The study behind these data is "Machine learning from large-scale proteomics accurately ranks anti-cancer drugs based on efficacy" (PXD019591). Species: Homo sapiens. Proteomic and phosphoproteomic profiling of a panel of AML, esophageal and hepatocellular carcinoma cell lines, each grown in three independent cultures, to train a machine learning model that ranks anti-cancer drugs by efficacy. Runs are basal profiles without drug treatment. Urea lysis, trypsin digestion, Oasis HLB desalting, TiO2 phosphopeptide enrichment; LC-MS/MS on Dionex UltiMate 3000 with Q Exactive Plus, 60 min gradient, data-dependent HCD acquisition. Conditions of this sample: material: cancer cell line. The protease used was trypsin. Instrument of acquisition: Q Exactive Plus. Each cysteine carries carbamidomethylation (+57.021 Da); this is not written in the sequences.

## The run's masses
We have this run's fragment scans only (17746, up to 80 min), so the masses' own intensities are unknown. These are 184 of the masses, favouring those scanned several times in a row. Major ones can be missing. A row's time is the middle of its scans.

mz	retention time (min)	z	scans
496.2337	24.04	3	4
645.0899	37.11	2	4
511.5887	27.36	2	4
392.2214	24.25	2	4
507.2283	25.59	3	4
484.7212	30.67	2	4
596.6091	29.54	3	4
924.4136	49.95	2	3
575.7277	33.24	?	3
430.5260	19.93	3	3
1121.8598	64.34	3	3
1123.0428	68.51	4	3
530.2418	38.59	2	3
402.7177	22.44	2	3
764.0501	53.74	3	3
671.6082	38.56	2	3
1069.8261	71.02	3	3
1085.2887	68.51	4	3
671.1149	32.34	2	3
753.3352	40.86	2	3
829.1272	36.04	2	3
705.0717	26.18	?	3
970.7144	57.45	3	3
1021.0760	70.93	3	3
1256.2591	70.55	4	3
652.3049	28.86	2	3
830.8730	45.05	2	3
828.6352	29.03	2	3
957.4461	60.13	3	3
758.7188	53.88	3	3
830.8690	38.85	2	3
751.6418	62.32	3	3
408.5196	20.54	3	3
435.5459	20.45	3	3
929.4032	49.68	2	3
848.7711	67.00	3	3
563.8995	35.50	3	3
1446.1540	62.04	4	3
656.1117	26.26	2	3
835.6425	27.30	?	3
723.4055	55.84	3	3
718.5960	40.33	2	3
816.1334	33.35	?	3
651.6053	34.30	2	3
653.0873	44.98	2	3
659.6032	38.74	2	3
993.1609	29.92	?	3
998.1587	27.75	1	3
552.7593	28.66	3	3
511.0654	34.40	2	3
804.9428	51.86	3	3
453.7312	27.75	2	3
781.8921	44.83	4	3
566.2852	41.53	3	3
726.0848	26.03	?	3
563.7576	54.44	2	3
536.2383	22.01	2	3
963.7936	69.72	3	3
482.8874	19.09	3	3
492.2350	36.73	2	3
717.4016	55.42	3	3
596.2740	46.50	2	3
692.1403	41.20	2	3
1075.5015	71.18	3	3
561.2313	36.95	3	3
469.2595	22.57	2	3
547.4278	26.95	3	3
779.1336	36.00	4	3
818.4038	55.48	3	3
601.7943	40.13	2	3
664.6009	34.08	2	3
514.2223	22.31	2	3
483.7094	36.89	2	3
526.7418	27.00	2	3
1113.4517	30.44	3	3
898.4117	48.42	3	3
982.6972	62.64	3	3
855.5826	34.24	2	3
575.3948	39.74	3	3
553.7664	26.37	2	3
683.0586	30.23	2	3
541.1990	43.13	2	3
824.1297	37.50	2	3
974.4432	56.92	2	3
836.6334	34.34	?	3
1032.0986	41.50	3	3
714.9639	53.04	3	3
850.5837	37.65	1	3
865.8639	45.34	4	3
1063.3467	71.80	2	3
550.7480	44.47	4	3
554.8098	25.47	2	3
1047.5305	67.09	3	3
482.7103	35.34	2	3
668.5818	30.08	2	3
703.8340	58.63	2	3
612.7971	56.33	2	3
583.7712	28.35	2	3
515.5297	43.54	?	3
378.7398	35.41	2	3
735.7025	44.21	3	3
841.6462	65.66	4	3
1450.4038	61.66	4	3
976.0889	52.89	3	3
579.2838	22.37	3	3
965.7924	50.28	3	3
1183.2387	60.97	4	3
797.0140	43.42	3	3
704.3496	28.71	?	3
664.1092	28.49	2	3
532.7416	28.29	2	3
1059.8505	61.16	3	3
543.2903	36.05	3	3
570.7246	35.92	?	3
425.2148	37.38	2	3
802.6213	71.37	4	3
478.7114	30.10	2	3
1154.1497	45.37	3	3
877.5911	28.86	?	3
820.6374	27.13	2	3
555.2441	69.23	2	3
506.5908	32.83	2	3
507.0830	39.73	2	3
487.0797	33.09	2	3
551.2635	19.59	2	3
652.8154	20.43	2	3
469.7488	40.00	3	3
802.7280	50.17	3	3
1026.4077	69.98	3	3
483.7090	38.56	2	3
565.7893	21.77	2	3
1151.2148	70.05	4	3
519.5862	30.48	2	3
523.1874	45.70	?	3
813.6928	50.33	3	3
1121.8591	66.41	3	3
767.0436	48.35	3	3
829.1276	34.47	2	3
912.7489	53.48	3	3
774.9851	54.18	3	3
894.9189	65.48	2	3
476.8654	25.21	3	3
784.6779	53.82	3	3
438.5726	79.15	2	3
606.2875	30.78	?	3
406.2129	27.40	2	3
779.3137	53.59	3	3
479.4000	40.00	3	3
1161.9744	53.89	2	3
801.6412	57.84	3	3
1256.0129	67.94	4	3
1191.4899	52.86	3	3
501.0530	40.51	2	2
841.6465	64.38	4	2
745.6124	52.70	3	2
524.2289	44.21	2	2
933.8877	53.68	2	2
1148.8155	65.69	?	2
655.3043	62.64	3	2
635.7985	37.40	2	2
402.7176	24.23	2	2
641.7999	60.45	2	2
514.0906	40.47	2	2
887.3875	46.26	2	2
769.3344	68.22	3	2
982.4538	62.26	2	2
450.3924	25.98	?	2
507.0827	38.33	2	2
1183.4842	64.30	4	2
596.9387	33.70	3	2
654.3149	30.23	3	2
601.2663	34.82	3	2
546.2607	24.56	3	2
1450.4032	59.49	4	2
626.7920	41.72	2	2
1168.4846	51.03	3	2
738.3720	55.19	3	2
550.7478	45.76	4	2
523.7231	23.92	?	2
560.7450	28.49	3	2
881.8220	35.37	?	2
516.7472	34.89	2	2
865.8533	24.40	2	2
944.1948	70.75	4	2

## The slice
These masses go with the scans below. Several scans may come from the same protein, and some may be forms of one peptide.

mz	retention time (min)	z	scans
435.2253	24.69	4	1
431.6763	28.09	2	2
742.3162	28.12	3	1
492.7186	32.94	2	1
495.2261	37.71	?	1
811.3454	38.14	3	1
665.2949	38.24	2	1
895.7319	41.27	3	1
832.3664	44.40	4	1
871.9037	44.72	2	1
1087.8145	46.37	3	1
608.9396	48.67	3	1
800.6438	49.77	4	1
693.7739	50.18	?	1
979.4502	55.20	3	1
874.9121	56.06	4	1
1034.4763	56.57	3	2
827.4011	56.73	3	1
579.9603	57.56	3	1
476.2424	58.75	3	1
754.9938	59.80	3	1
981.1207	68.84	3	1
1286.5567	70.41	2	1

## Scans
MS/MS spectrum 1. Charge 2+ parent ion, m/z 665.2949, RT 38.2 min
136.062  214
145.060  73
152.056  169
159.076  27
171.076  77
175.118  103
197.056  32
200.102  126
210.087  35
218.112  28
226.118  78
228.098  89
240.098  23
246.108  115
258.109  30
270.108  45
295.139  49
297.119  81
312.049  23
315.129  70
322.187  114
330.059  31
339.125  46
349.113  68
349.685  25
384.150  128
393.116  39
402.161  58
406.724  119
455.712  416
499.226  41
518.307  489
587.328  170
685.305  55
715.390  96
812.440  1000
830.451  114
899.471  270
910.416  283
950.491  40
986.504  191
Peak assignments: 175.118: y(1) +R; 322.187: y(2) +F; 518.307: y(4) +PV; 685.305: y(5) +S(+79.97); 910.416: y(7) +PQ; 455.712: y(7)^2; 499.226: y(8)^2 +S; 145.060: b(2) +SG; 246.108: b(3) +T; 587.328: y(5)-H3PO4; 715.390: y(6)-H3PO4; 812.440: y(7)-H3PO4; 406.724: y(7)-H3PO4^2; 899.471: y(8)-H3PO4; 986.504: y(9)-H3PO4; 228.098: b(3)-H2O; 315.129: b(4)-H2O; 402.161: b(5)-H2O; 218.112: a(3); 159.076: int(GT); 226.118: int(PQ); 393.116: int(PQS(+79.97))
Potential peptides:
#1 SGTSSPQS(+79.97)PVFR (confidence 99%)
Source protein: Actin filament-associated protein 1 (AFAP1, Q8N556)

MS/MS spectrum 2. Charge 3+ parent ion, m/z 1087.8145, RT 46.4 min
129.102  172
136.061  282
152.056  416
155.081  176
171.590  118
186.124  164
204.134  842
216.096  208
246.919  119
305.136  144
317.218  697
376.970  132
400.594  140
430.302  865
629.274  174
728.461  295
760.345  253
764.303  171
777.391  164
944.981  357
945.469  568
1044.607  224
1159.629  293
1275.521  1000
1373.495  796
Peak assignments: 204.134: y(2) +GK; 317.218: y(3) +L; 430.302: y(4) +L; 728.461: y(7) +AQV; 1044.607: y(10) +STQ; 1159.629: y(11) +D; 944.981: y(18)^2; 216.096: b(2) +SQ; 1373.495: b(13); 129.102: y(1)-H2O; 186.124: y(2)-H2O; 1275.521: b(13)-H3PO4; 155.081: int(PG); 629.274: int(PGICSN)
Potential peptides:
#1 SQQS(+79.97)SGRTSGSDDPGICSNTDSTQAQVLLGK (confidence 25%)
#2 SQQSS(+79.97)GRTSGSDDPGICSNTDSTQAQVLLGK (confidence 20%)
#3 SQQSSGRTSGS(+79.97)DDPGICSNTDSTQAQVLLGK (confidence 15%)
#4 SQQSSGRTS(+79.97)GSDDPGICSNTDSTQAQVLLGK (confidence 15%)
#5 something else (confidence 25%)
The doubt is over which residue is modified.
Source protein: EH domain-binding protein 1 (EHBP1, Q8NDI1), if the peptide is right

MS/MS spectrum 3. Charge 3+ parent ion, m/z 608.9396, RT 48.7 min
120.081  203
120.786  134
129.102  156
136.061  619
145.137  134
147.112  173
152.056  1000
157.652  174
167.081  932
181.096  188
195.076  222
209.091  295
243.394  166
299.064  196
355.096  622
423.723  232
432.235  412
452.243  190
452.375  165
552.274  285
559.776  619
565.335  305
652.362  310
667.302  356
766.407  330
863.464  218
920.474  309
Peak assignments: 147.112: y(1) +K; 452.243: y(4) +GTF; 565.335: y(5) +L; 652.362: y(6) +S; 766.407: y(7) +N; 863.464: y(8) +P; 432.235: y(8)^2; 920.474: y(9) +G; 129.102: y(1)-H2O; 423.723: y(8)-NH3^2; 209.091: b(2)-H2O; 120.081: imm. F
Potential peptides:
#1 EPPS(+79.97)PSETGPNSLGTFK (confidence 65%)
#2 EPPSPS(+79.97)ETGPNSLGTFK (confidence 20%)
#3 something else (confidence 15%)
The doubt is over which residue is modified.
Source protein: Rho GTPase-activating protein 29 (ARHGAP29, Q52LW3)

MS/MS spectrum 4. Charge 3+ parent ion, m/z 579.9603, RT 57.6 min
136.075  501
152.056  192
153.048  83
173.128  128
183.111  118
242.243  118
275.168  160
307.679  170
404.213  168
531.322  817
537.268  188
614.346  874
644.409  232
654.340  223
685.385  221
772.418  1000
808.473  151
Peak assignments: 275.168: y(3) +GAK; 404.213: y(4) +E; 614.346: y(6) +PL; 307.679: y(6)^2; 685.385: y(7) +A; 772.418: y(8) +S; 183.111: b(2)-H3PO4; 654.340: b(7)-H3PO4
Potential peptides:
#1 S(+79.97)LSSPTVTLSAPLEGAK (confidence 55%)
#2 SLSS(+79.97)PTVTLSAPLEGAK (confidence 25%)
#3 SLS(+79.97)SPTVTLSAPLEGAK (confidence 5%)
#4 something else (confidence 15%)
The doubt is over which residue is modified.
Source protein: Isoform 5 of E3 ubiquitin-protein ligase NEDD4-like (NEDD4L, Q96PU5-5) (or a close relative)

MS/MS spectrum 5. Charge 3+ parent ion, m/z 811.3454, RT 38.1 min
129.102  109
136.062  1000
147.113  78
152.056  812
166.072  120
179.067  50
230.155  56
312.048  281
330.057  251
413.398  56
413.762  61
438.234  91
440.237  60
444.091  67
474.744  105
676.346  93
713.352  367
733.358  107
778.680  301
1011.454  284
Peak assignments: 147.113: y(1) +K; 438.234: y(4) +GSF; 440.237: y(8)^2; 676.346: b(6); 733.358: b(7) +G; 1011.454: b(9) +YD; 129.102: y(1)-H2O; 474.744: y(9)-H2O^2; 778.680: p-H3PO4^3
Potential peptides:
#1 RAETFAGYDCT(+79.97)NSPTKN(+0.98)GSFK (confidence 75%)
#2 RAETFAGYDCT(+79.97)N(+0.98)SPTKNGSFK (confidence 5%)
#3 something else (confidence 20%)
Source protein: Rho guanine nucleotide exchange factor 18 (ARHGEF18, Q6ZSZ5), if the peptide is right

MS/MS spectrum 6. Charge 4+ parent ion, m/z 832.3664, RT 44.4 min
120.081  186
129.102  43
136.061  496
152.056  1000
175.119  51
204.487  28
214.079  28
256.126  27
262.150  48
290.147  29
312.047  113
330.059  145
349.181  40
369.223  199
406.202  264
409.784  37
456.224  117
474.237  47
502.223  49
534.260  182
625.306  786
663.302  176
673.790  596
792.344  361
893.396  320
Peak assignments: 175.119: y(1) +R; 262.150: y(2) +S; 349.181: y(3) +S; 406.202: y(4) +G; 534.260: y(5) +Q; 663.302: y(6) +E; 792.344: y(7) +E; 893.396: y(8) +T; 290.147: b(3) +AAF; 502.223: y(9)-H2O^2; 474.237: b(5)-H2O; 120.081: imm. F
Potential peptides:
#1 AAFTTPDHAPLS(+79.97)PQSSVASSGSEQTEEQGSSR (confidence 30%)
#2 AAFTT(+79.97)PDHAPLSPQSSVASSGSEQTEEQGSSR (confidence 30%)
#3 AAFT(+79.97)TPDHAPLSPQSSVASSGSEQTEEQGSSR (confidence 5%)
#4 something else (confidence 35%)
The doubt is over which residue is modified.
Source protein: Protein Smaug homolog 2 (SAMD4B, Q5PRF9), if the peptide is right

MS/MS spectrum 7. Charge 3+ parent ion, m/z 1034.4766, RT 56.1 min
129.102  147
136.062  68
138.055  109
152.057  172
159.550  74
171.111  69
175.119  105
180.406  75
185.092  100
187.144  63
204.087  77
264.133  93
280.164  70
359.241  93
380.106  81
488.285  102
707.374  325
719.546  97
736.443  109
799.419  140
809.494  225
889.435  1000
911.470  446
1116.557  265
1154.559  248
Peak assignments: 175.119: y(1) +R; 359.241: y(3) +AI; 488.285: y(4) +E; 889.435: y(8); 1116.557: y(10) +NL; 707.374: y(13)^2 +PSL; 799.419: y(15)^2 +PS; 185.092: b(3)^2 +(-17.03)-QEK; 171.111: int(LG)
Potential peptides:
#1 (-17.03)-QEKPSSPS(+79.97)PMPSSTPSPSLNLGNTEEAIR (confidence 30%)
#2 (-17.03)-QEKPSS(+79.97)PSPMPSSTPSPSLNLGNTEEAIR (confidence 25%)
#3 (-17.03)-QEKPSSPSPMPSST(+79.97)PSPSLNLGNTEEAIR (confidence 10%)
#4 (-17.03)-QEKPSSPSPMPS(+79.97)STPSPSLNLGNTEEAIR (confidence 5%)
#5 something else (confidence 30%)
The doubt is over which residue is modified.
Source protein: Caveolae-associated protein 2 (CAVIN2, O95810), if the peptide is right

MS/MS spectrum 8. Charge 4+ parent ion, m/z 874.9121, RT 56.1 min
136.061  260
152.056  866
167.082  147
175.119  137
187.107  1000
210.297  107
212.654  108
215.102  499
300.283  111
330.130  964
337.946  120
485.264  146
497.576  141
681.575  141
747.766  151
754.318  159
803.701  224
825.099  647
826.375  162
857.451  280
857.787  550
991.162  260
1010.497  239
Peak assignments: 175.119: y(1) +R; 1010.497: y(9); 825.099: y(22)^3; 857.451: y(23)^3 +P; 215.102: b(2) +DV; 330.130: b(3) +D; 187.107: a(2); 857.787: y(23)^3 M+1
Potential peptides:
#1 DVDVSEDS(+79.97)PPPLPERTPESFVLASEHNTPVR (confidence 35%)
#2 DVDVSEDSPPPLPERT(+79.97)PESFVLASEHNTPVR (confidence 10%)
#3 DVDVS(+79.97)EDSPPPLPERTPESFVLASEHNTPVR (confidence 5%)
#4 DVDVSEDSPPPLPERTPES(+79.97)FVLASEHNTPVR (confidence 5%)
#5 something else (confidence 45%)
The doubt is over which residue is modified.
Source protein: Tyrosine-protein phosphatase non-receptor type 12 (PTPN12, Q05209), if the peptide is right

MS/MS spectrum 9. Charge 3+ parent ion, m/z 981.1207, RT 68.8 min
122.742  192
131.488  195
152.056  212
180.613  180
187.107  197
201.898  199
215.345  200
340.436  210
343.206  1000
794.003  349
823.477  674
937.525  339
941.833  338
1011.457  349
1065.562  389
Peak assignments: 343.206: y(3) +PAR; 823.477: y(8); 937.525: y(9) +N; 1065.562: y(10) +Q; 187.107: b(2) +SV
Potential peptides:
#1 SVTDYDFAPFLNNS(+79.97)PQQNPAAQIPAR (confidence 40%)
#2 SVTDY(+79.97)DFAPFLNNSPQQNPAAQIPAR (confidence 15%)
#3 SVT(+79.97)DYDFAPFLNNSPQQNPAAQIPAR (confidence 5%)
#4 something else (confidence 40%)
The doubt is over which residue is modified.
Source protein: Unconventional myosin-VI (MYO6, Q9UM54), if the peptide is right

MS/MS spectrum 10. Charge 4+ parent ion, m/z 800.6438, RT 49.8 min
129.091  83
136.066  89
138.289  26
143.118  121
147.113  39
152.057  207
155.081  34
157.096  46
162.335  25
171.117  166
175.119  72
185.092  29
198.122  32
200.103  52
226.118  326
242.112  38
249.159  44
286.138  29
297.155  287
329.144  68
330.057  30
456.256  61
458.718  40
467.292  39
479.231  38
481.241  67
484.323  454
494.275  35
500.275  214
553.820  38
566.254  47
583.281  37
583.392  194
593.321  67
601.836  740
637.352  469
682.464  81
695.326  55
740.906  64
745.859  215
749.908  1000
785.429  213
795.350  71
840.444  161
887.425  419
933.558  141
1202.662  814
Peak assignments: 175.119: y(1) +R; 484.323: y(4) +PVL; 583.392: y(5) +V; 682.464: y(6) +V; 933.558: y(8) +NH; 1202.662: y(11) +PGD; 601.836: y(11)^2; 637.352: y(12)^2 +A; 749.908: y(14)^2 +PQ; 500.275: y(14)^3; 785.429: y(15)^2 +A; 593.321: y(11)-NH3^2; 740.906: y(14)-H2O^2; 840.444: y(16)-H2O^2; 297.155: b(4)-H2O; 481.241: b(6)-H2O; 143.118: a(2); 155.081: int(GP); 157.096: int(PS-CO); 185.092: int(PS); 198.122: int(PQ-CO); 200.103: int(AQ); 226.118: int(PQ); 242.112: int(SGP); 329.144: int(SGPS); 566.254: int(PQAPGD); 583.281: int(PQSAQA)
Potential peptides:
#1 VASGPSPGEGIS(+79.97)PQSAQAPQAPGDNHVVPVLR (confidence 40%)
#2 VASGPS(+79.97)PGEGISPQSAQAPQAPGDNHVVPVLR (confidence 25%)
#3 VAS(+79.97)GPSPGEGISPQSAQAPQAPGDNHVVPVLR (confidence 15%)
#4 VASGPSPGEGISPQS(+79.97)AQAPQAPGDNHVVPVLR (confidence 10%)
The doubt is over which residue is modified.
Source protein: Major vault protein (MVP, Q14764)

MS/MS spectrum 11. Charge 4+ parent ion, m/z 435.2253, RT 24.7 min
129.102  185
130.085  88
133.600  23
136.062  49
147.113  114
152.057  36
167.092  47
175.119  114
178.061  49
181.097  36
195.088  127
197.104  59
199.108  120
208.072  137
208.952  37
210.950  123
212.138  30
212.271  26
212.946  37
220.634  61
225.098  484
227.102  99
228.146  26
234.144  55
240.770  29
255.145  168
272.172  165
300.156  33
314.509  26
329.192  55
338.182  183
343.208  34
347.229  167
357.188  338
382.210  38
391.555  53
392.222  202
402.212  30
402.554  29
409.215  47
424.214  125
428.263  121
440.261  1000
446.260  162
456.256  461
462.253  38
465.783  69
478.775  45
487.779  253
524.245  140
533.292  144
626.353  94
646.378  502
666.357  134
Peak assignments: 175.119: y(1) +R; 272.172: y(2) +P; 343.208: y(3) +A; 440.261: y(4) +P; 220.634: y(4)^2; 666.357: y(6) +PE; 228.146: b(2) +RA; 357.188: b(3) +E; 456.256: b(4) +V; 382.210: b(7)^2 +LGH; 255.145: b(7)^3; 446.260: b(8)^2 +K; 487.779: b(9)-H3PO4^2; 329.192: a(3); 428.263: a(4); 167.092: int(GH-CO); 195.088: int(GH); 199.108: int(PE-CO); 227.102: int(PE); 300.156: int(AEV)
Potential peptides:
#1 RAEVLGHKT(+79.97)PEPAPR (confidence 99%)
Source protein: Septin-9 (SEPTIN9, Q9UHD8)

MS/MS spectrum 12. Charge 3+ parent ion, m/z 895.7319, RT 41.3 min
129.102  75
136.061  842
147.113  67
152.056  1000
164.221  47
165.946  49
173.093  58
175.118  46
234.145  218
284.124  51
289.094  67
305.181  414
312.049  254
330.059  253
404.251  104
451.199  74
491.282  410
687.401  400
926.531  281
Peak assignments: 147.113: y(1) +K; 234.145: y(2) +S; 305.181: y(3) +A; 404.251: y(4) +V; 491.282: y(5) +S; 687.401: y(7) +PV; 173.093: b(2) +AT; 129.102: y(1)-H2O; 926.531: y(10)-H3PO4; 284.124: b(3)-H2O; 289.094: int(CQ)
Potential peptides:
#1 ATEETGQAQSGQANCQGLS(+79.97)PVSVASK (confidence 90%)
Source protein: Zinc finger transcription factor Trps1 (TRPS1, Q9UHF7)

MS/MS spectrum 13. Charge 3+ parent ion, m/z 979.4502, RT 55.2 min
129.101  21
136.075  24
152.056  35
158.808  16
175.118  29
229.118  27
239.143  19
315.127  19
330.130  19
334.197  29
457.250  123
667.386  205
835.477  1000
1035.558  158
Peak assignments: 175.118: y(1) +R; 457.250: y(4) +GPQ; 667.386: y(6) +PL; 334.197: y(6)^2; 835.477: y(8) +PA; 1035.558: y(10) +AE; 229.118: int(EV); 330.130: int(EEA); 136.075: imm. Y
Potential peptides:
#1 SYS(+79.97)EPEKMNEVGIVEEAEPAPLGPQR (confidence 25%)
#2 S(+79.97)YSEPEKMNEVGIVEEAEPAPLGPQR (confidence 20%)
#3 SY(+79.97)SEPEKMNEVGIVEEAEPAPLGPQR (confidence 10%)
#4 something else (confidence 45%)
The doubt is over which residue is modified.
Source protein: Protein Shroom3 (SHROOM3, Q8TF72), if the peptide is right

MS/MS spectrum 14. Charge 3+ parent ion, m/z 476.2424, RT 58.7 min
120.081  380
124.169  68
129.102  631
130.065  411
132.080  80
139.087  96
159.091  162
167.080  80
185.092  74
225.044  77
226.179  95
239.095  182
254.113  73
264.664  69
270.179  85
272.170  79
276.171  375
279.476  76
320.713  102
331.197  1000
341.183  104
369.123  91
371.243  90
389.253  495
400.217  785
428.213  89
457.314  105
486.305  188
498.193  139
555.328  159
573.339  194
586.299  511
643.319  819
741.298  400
Peak assignments: 331.197: y(3) +PSK; 498.193: y(4) +S(+79.97); 741.298: y(6) +GW; 276.171: b(2) +FK; 389.253: b(3) +I; 486.305: b(4) +P; 573.339: b(5) +S; 129.102: y(1)-H2O; 400.217: y(4)-H3PO4; 586.299: y(5)-H3PO4; 643.319: y(6)-H3PO4; 371.243: b(3)-H2O; 555.328: b(5)-H2O; 167.080: int(PS-H2O); 185.092: int(PS); 120.081: imm. F; 159.091: imm. W
Potential peptides:
#1 FKIPSLGWS(+79.97)PSK (confidence 98%)
Source protein: Protein AHNAK2 (AHNAK2, Q8IVF2)

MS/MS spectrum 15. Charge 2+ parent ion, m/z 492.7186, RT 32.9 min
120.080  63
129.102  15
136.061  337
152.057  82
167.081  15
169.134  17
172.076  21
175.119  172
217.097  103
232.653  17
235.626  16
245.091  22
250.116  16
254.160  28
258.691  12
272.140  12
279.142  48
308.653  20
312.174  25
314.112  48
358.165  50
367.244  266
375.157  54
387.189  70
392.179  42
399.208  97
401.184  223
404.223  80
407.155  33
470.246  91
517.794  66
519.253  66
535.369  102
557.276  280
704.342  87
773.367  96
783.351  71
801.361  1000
Peak assignments: 175.119: y(1) +R; 312.174: y(2) +H; 399.208: y(3) +S; 470.246: y(4) +A; 235.626: y(4)^2; 557.276: y(5) +S; 279.142: y(5)^2; 704.342: y(6) +F; 773.367: y(7)-H3PO4; 387.189: y(7)-H3PO4^2; 120.080: imm. F
Potential peptides:
#1 IS(+79.97)FSASHR (confidence 99%)
Source protein: 6-pyruvoyl tetrahydrobiopterin synthase (PTS, Q03393)

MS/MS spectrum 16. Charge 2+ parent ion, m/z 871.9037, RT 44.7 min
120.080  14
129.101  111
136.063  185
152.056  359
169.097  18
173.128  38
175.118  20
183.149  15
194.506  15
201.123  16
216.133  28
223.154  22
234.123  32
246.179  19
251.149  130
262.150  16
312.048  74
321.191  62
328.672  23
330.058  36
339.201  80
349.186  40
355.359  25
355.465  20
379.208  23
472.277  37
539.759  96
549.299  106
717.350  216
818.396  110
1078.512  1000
Peak assignments: 175.118: y(1) +R; 262.150: y(2) +S; 717.350: y(7); 818.396: y(8) +T; 1078.512: y(10) +PY; 539.759: y(10)^2; 201.123: b(2) +TV; 173.128: a(2)
Potential peptides:
#1 TVSS(+79.97)PIPYTPSPSSSR (confidence 70%)
#2 TVS(+79.97)SPIPYTPSPSSSR (confidence 20%)
The doubt is over which residue is modified.
Source protein: Coiled-coil domain-containing protein 6 (CCDC6, Q16204)

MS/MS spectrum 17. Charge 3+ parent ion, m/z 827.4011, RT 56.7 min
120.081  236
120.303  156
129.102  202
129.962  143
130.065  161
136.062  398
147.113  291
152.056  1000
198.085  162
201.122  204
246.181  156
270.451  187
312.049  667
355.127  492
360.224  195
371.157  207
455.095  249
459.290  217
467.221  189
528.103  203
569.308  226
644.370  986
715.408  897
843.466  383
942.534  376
Peak assignments: 147.113: y(1) +K; 246.181: y(2) +V; 360.224: y(3) +N; 459.290: y(4) +V; 644.370: y(6) +GQ; 715.408: y(7) +A; 843.466: y(8) +Q; 942.534: y(9) +V; 129.102: y(1)-H2O; 201.122: int(LS); 371.157: int(PSAD)
Potential peptides:
#1 TTDLSIQS(+79.97)PSADLEVQAGQVNVK (confidence 45%)
#2 TTDLS(+79.97)IQSPSADLEVQAGQVNVK (confidence 15%)
#3 TTDLSIQSPS(+79.97)ADLEVQAGQVNVK (confidence 10%)
#4 T(+79.97)TDLSIQSPSADLEVQAGQVNVK (confidence 10%)
#5 something else (confidence 20%)
The doubt is over which residue is modified.
Source protein: Protein AHNAK2 (AHNAK2, Q8IVF2), if the peptide is right

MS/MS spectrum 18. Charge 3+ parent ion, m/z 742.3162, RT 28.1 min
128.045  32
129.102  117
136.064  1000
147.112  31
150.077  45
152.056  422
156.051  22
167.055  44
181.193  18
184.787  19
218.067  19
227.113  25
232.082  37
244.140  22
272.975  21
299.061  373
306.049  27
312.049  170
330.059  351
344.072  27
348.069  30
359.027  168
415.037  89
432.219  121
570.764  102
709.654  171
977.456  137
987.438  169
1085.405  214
Peak assignments: 147.112: y(1) +K; 977.456: y(9); 570.764: y(10)^2 +Y; 244.140: b(2) +SR; 432.219: b(4) +ST; 1085.405: b(9); 129.102: y(1)-H2O; 227.113: b(2)-NH3; 987.438: b(9)-H3PO4; 709.654: p-H3PO4^3
Potential peptides:
#1 SRSTT(+79.97)ELDDYSTNKN(+0.98)GNNK (confidence 65%)
#2 SRSTT(+79.97)ELDDYSTNKNGNN(+0.98)K (confidence 5%)
#3 something else (confidence 30%)
Source protein: LIM domain only protein 7 (LMO7, Q8WWI1), if the peptide is right

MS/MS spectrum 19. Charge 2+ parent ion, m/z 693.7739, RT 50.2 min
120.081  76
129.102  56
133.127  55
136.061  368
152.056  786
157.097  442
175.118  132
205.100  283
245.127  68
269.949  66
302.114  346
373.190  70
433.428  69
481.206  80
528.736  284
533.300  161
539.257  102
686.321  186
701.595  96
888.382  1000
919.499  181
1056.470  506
Peak assignments: 175.118: y(1) +R; 539.257: y(4) +NYS; 686.321: y(5) +F; 888.382: y(7) +SD; 245.127: y(2)-NH3; 1056.470: y(9)-H3PO4; 528.736: y(9)-H3PO4^2; 302.114: b(3)-H3PO4; 205.100: a(2); 120.081: imm. F
Potential peptides:
#1 TMS(+79.97)VSDFNYSR (confidence 98%)
Source protein: Erbin (ERBIN, Q96RT1)

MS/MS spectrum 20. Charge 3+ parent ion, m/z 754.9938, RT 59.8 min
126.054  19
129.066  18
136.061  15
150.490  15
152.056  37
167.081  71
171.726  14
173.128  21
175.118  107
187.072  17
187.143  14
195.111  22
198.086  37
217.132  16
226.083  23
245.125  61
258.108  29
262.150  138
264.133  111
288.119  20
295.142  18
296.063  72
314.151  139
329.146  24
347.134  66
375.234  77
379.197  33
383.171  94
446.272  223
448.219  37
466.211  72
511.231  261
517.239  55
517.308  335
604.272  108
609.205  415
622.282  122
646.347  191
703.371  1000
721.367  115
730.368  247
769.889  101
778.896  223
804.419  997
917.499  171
Peak assignments: 175.118: y(1) +R; 262.150: y(2) +S; 375.234: y(3) +I; 446.272: y(4) +A; 517.308: y(5) +A; 646.347: y(6) +E; 703.371: y(7) +G; 804.419: y(8) +T; 917.499: y(9) +L; 730.368: y(15)^2; 778.896: y(16)^2 +P; 129.066: b(2) +AG; 296.063: b(3) +S(+79.97); 245.125: y(2)-NH3; 721.367: y(15)-H2O^2; 769.889: y(16)-H2O^2; 198.086: b(3)-H3PO4; 295.142: b(4)-H3PO4; 609.205: b(6)-H3PO4; 187.072: int(GE); 195.111: int(PP); 258.108: int(GEA); 288.119: int(TGE); 329.146: int(GEAA); 379.197: int(PPPS)
Potential peptides:
#1 AGS(+79.97)PFS(+79.97)PPPSSSSLTGEAAISR (confidence 90%)
Source protein: PDZ and LIM domain protein 2 (PDLIM2, Q96JY6)

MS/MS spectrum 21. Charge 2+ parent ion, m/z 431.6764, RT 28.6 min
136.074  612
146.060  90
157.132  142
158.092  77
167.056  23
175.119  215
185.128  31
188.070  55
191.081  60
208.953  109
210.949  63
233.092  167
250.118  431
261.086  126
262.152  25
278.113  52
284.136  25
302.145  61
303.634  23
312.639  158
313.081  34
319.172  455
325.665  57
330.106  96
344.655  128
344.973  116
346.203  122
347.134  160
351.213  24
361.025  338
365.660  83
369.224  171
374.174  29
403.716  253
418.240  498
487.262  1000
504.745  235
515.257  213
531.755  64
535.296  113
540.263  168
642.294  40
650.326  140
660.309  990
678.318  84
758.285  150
Peak assignments: 175.119: y(1) +R; 262.152: y(2) +S; 319.172: y(3) +G; 418.240: y(4) +V; 278.113: b(2) +NY; 158.092: y(1)-NH3; 302.145: y(3)-NH3; 487.262: y(5)-H3PO4; 650.326: y(6)-H3PO4; 325.665: y(6)-H3PO4^2; 261.086: b(2)-NH3; 347.134: b(3)-H3PO4; 250.118: a(2); 136.074: imm. Y
Potential peptides:
#1 NYS(+79.97)VGSR (confidence 99%)
Source protein: 6-phosphofructo-2-kinase/fructose-2,6-bisphosphatase 2 (PFKFB2, O60825)

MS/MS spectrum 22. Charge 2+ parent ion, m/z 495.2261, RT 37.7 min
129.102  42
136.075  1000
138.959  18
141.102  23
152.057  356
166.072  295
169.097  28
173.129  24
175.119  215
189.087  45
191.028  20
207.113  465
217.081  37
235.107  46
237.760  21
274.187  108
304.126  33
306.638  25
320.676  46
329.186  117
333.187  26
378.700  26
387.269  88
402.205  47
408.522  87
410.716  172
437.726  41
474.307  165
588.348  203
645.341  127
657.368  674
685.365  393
Peak assignments: 175.119: y(1) +R; 274.187: y(2) +V; 387.269: y(3) +I; 474.307: y(4) +S; 588.348: y(5) +N; 235.107: b(2) +AY; 657.368: y(6)-H3PO4; 329.186: y(6)-H3PO4^2; 410.716: y(7)-H3PO4^2; 304.126: b(3)-H3PO4; 207.113: a(2); 136.075: imm. Y
Potential peptides:
#1 AYS(+79.97)NSIVR (confidence 99%)
Source protein: WD repeat-containing protein 13 (WDR13, Q9H1Z4)

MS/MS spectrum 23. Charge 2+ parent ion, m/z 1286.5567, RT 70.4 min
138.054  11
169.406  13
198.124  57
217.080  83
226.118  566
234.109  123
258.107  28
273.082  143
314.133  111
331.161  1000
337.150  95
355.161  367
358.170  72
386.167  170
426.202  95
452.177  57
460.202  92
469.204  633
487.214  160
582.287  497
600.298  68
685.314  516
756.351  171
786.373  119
Peak assignments: 234.109: y(2) +QS; 331.161: y(3) +P; 460.202: y(4) +E; 685.314: y(6) +PQ; 756.351: y(7) +A; 273.082: b(2) +(+43.01)-DN; 386.167: b(3) +L; 487.214: b(4) +T; 600.298: b(5) +L; 786.373: b(6) +W; 217.080: y(2)-NH3; 314.133: y(3)-NH3; 469.204: b(4)-H2O; 582.287: b(5)-H2O; 358.170: a(3); 198.124: int(PQ-CO); 226.118: int(PQ); 258.107: int(QE); 337.150: int(PQE-H2O); 355.161: int(PQE)
Potential peptides:
#1 (+43.01)-DNLTLWTADNAGEEGGEAPQEPQS (confidence 35%)
#2 something else (confidence 65%)
Source protein: 14-3-3 protein sigma (SFN, P31947), if the peptide is right

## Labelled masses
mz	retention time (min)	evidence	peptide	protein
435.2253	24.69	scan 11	RAEVLGHKT(+79.97)PEPAPR	SEPTIN9
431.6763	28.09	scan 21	NYS(+79.97)VGSR	PFKFB2
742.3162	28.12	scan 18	SRSTT(+79.97)ELDDYSTNKN(+0.98)GNNK (uncertain)	LMO7, if the peptide is right
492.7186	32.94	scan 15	IS(+79.97)FSASHR	PTS
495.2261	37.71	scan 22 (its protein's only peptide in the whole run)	AYS(+79.97)NSIVR	WDR13 (rests on one peptide)
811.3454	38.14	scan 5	RAETFAGYDCT(+79.97)NSPTKN(+0.98)GSFK (uncertain)	ARHGEF18, if the peptide is right
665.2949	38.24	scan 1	SGTSSPQS(+79.97)PVFR	AFAP1
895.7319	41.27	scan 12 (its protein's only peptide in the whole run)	ATEETGQAQSGQANCQGLS(+79.97)PVSVASK	TRPS1 (rests on one peptide)
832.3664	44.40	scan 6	AAFTTPDHAPLS(+79.97)PQSSVASSGSEQTEEQGSSR (only a guess)	SAMD4B, if the peptide is right
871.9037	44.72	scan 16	TVSS(+79.97)PIPYTPSPSSSR (site uncertain)	CCDC6
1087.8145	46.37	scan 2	SQQS(+79.97)SGRTSGSDDPGICSNTDSTQAQVLLGK (only a guess)	EHBP1, if the peptide is right
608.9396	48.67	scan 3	EPPS(+79.97)PSETGPNSLGTFK (site uncertain)	ARHGAP29
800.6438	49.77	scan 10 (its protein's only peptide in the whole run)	VASGPSPGEGIS(+79.97)PQSAQAPQAPGDNHVVPVLR (site uncertain)	MVP (rests on one peptide)
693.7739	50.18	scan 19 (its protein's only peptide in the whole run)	TMS(+79.97)VSDFNYSR	ERBIN (rests on one peptide)
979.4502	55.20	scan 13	SYS(+79.97)EPEKMNEVGIVEEAEPAPLGPQR (only a guess)	SHROOM3, if the peptide is right
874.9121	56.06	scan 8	DVDVSEDS(+79.97)PPPLPERTPESFVLASEHNTPVR (only a guess)	PTPN12, if the peptide is right
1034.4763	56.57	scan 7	(-17.03)-QEKPSSPS(+79.97)PMPSSTPSPSLNLGNTEEAIR (only a guess)	CAVIN2, if the peptide is right
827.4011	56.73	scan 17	TTDLSIQS(+79.97)PSADLEVQAGQVNVK (only a guess)	AHNAK2, if the peptide is right
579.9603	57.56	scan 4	S(+79.97)LSSPTVTLSAPLEGAK (site uncertain)	NEDD4L (or a close relative)
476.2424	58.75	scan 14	FKIPSLGWS(+79.97)PSK	AHNAK2
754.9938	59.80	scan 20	AGS(+79.97)PFS(+79.97)PPPSSSSLTGEAAISR	PDLIM2
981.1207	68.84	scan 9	SVTDYDFAPFLNNS(+79.97)PQQNPAAQIPAR (only a guess)	MYO6, if the peptide is right
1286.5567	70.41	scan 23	(+43.01)-DNLTLWTADNAGEEGGEAPQEPQS (only a guess)	SFN, if the peptide is right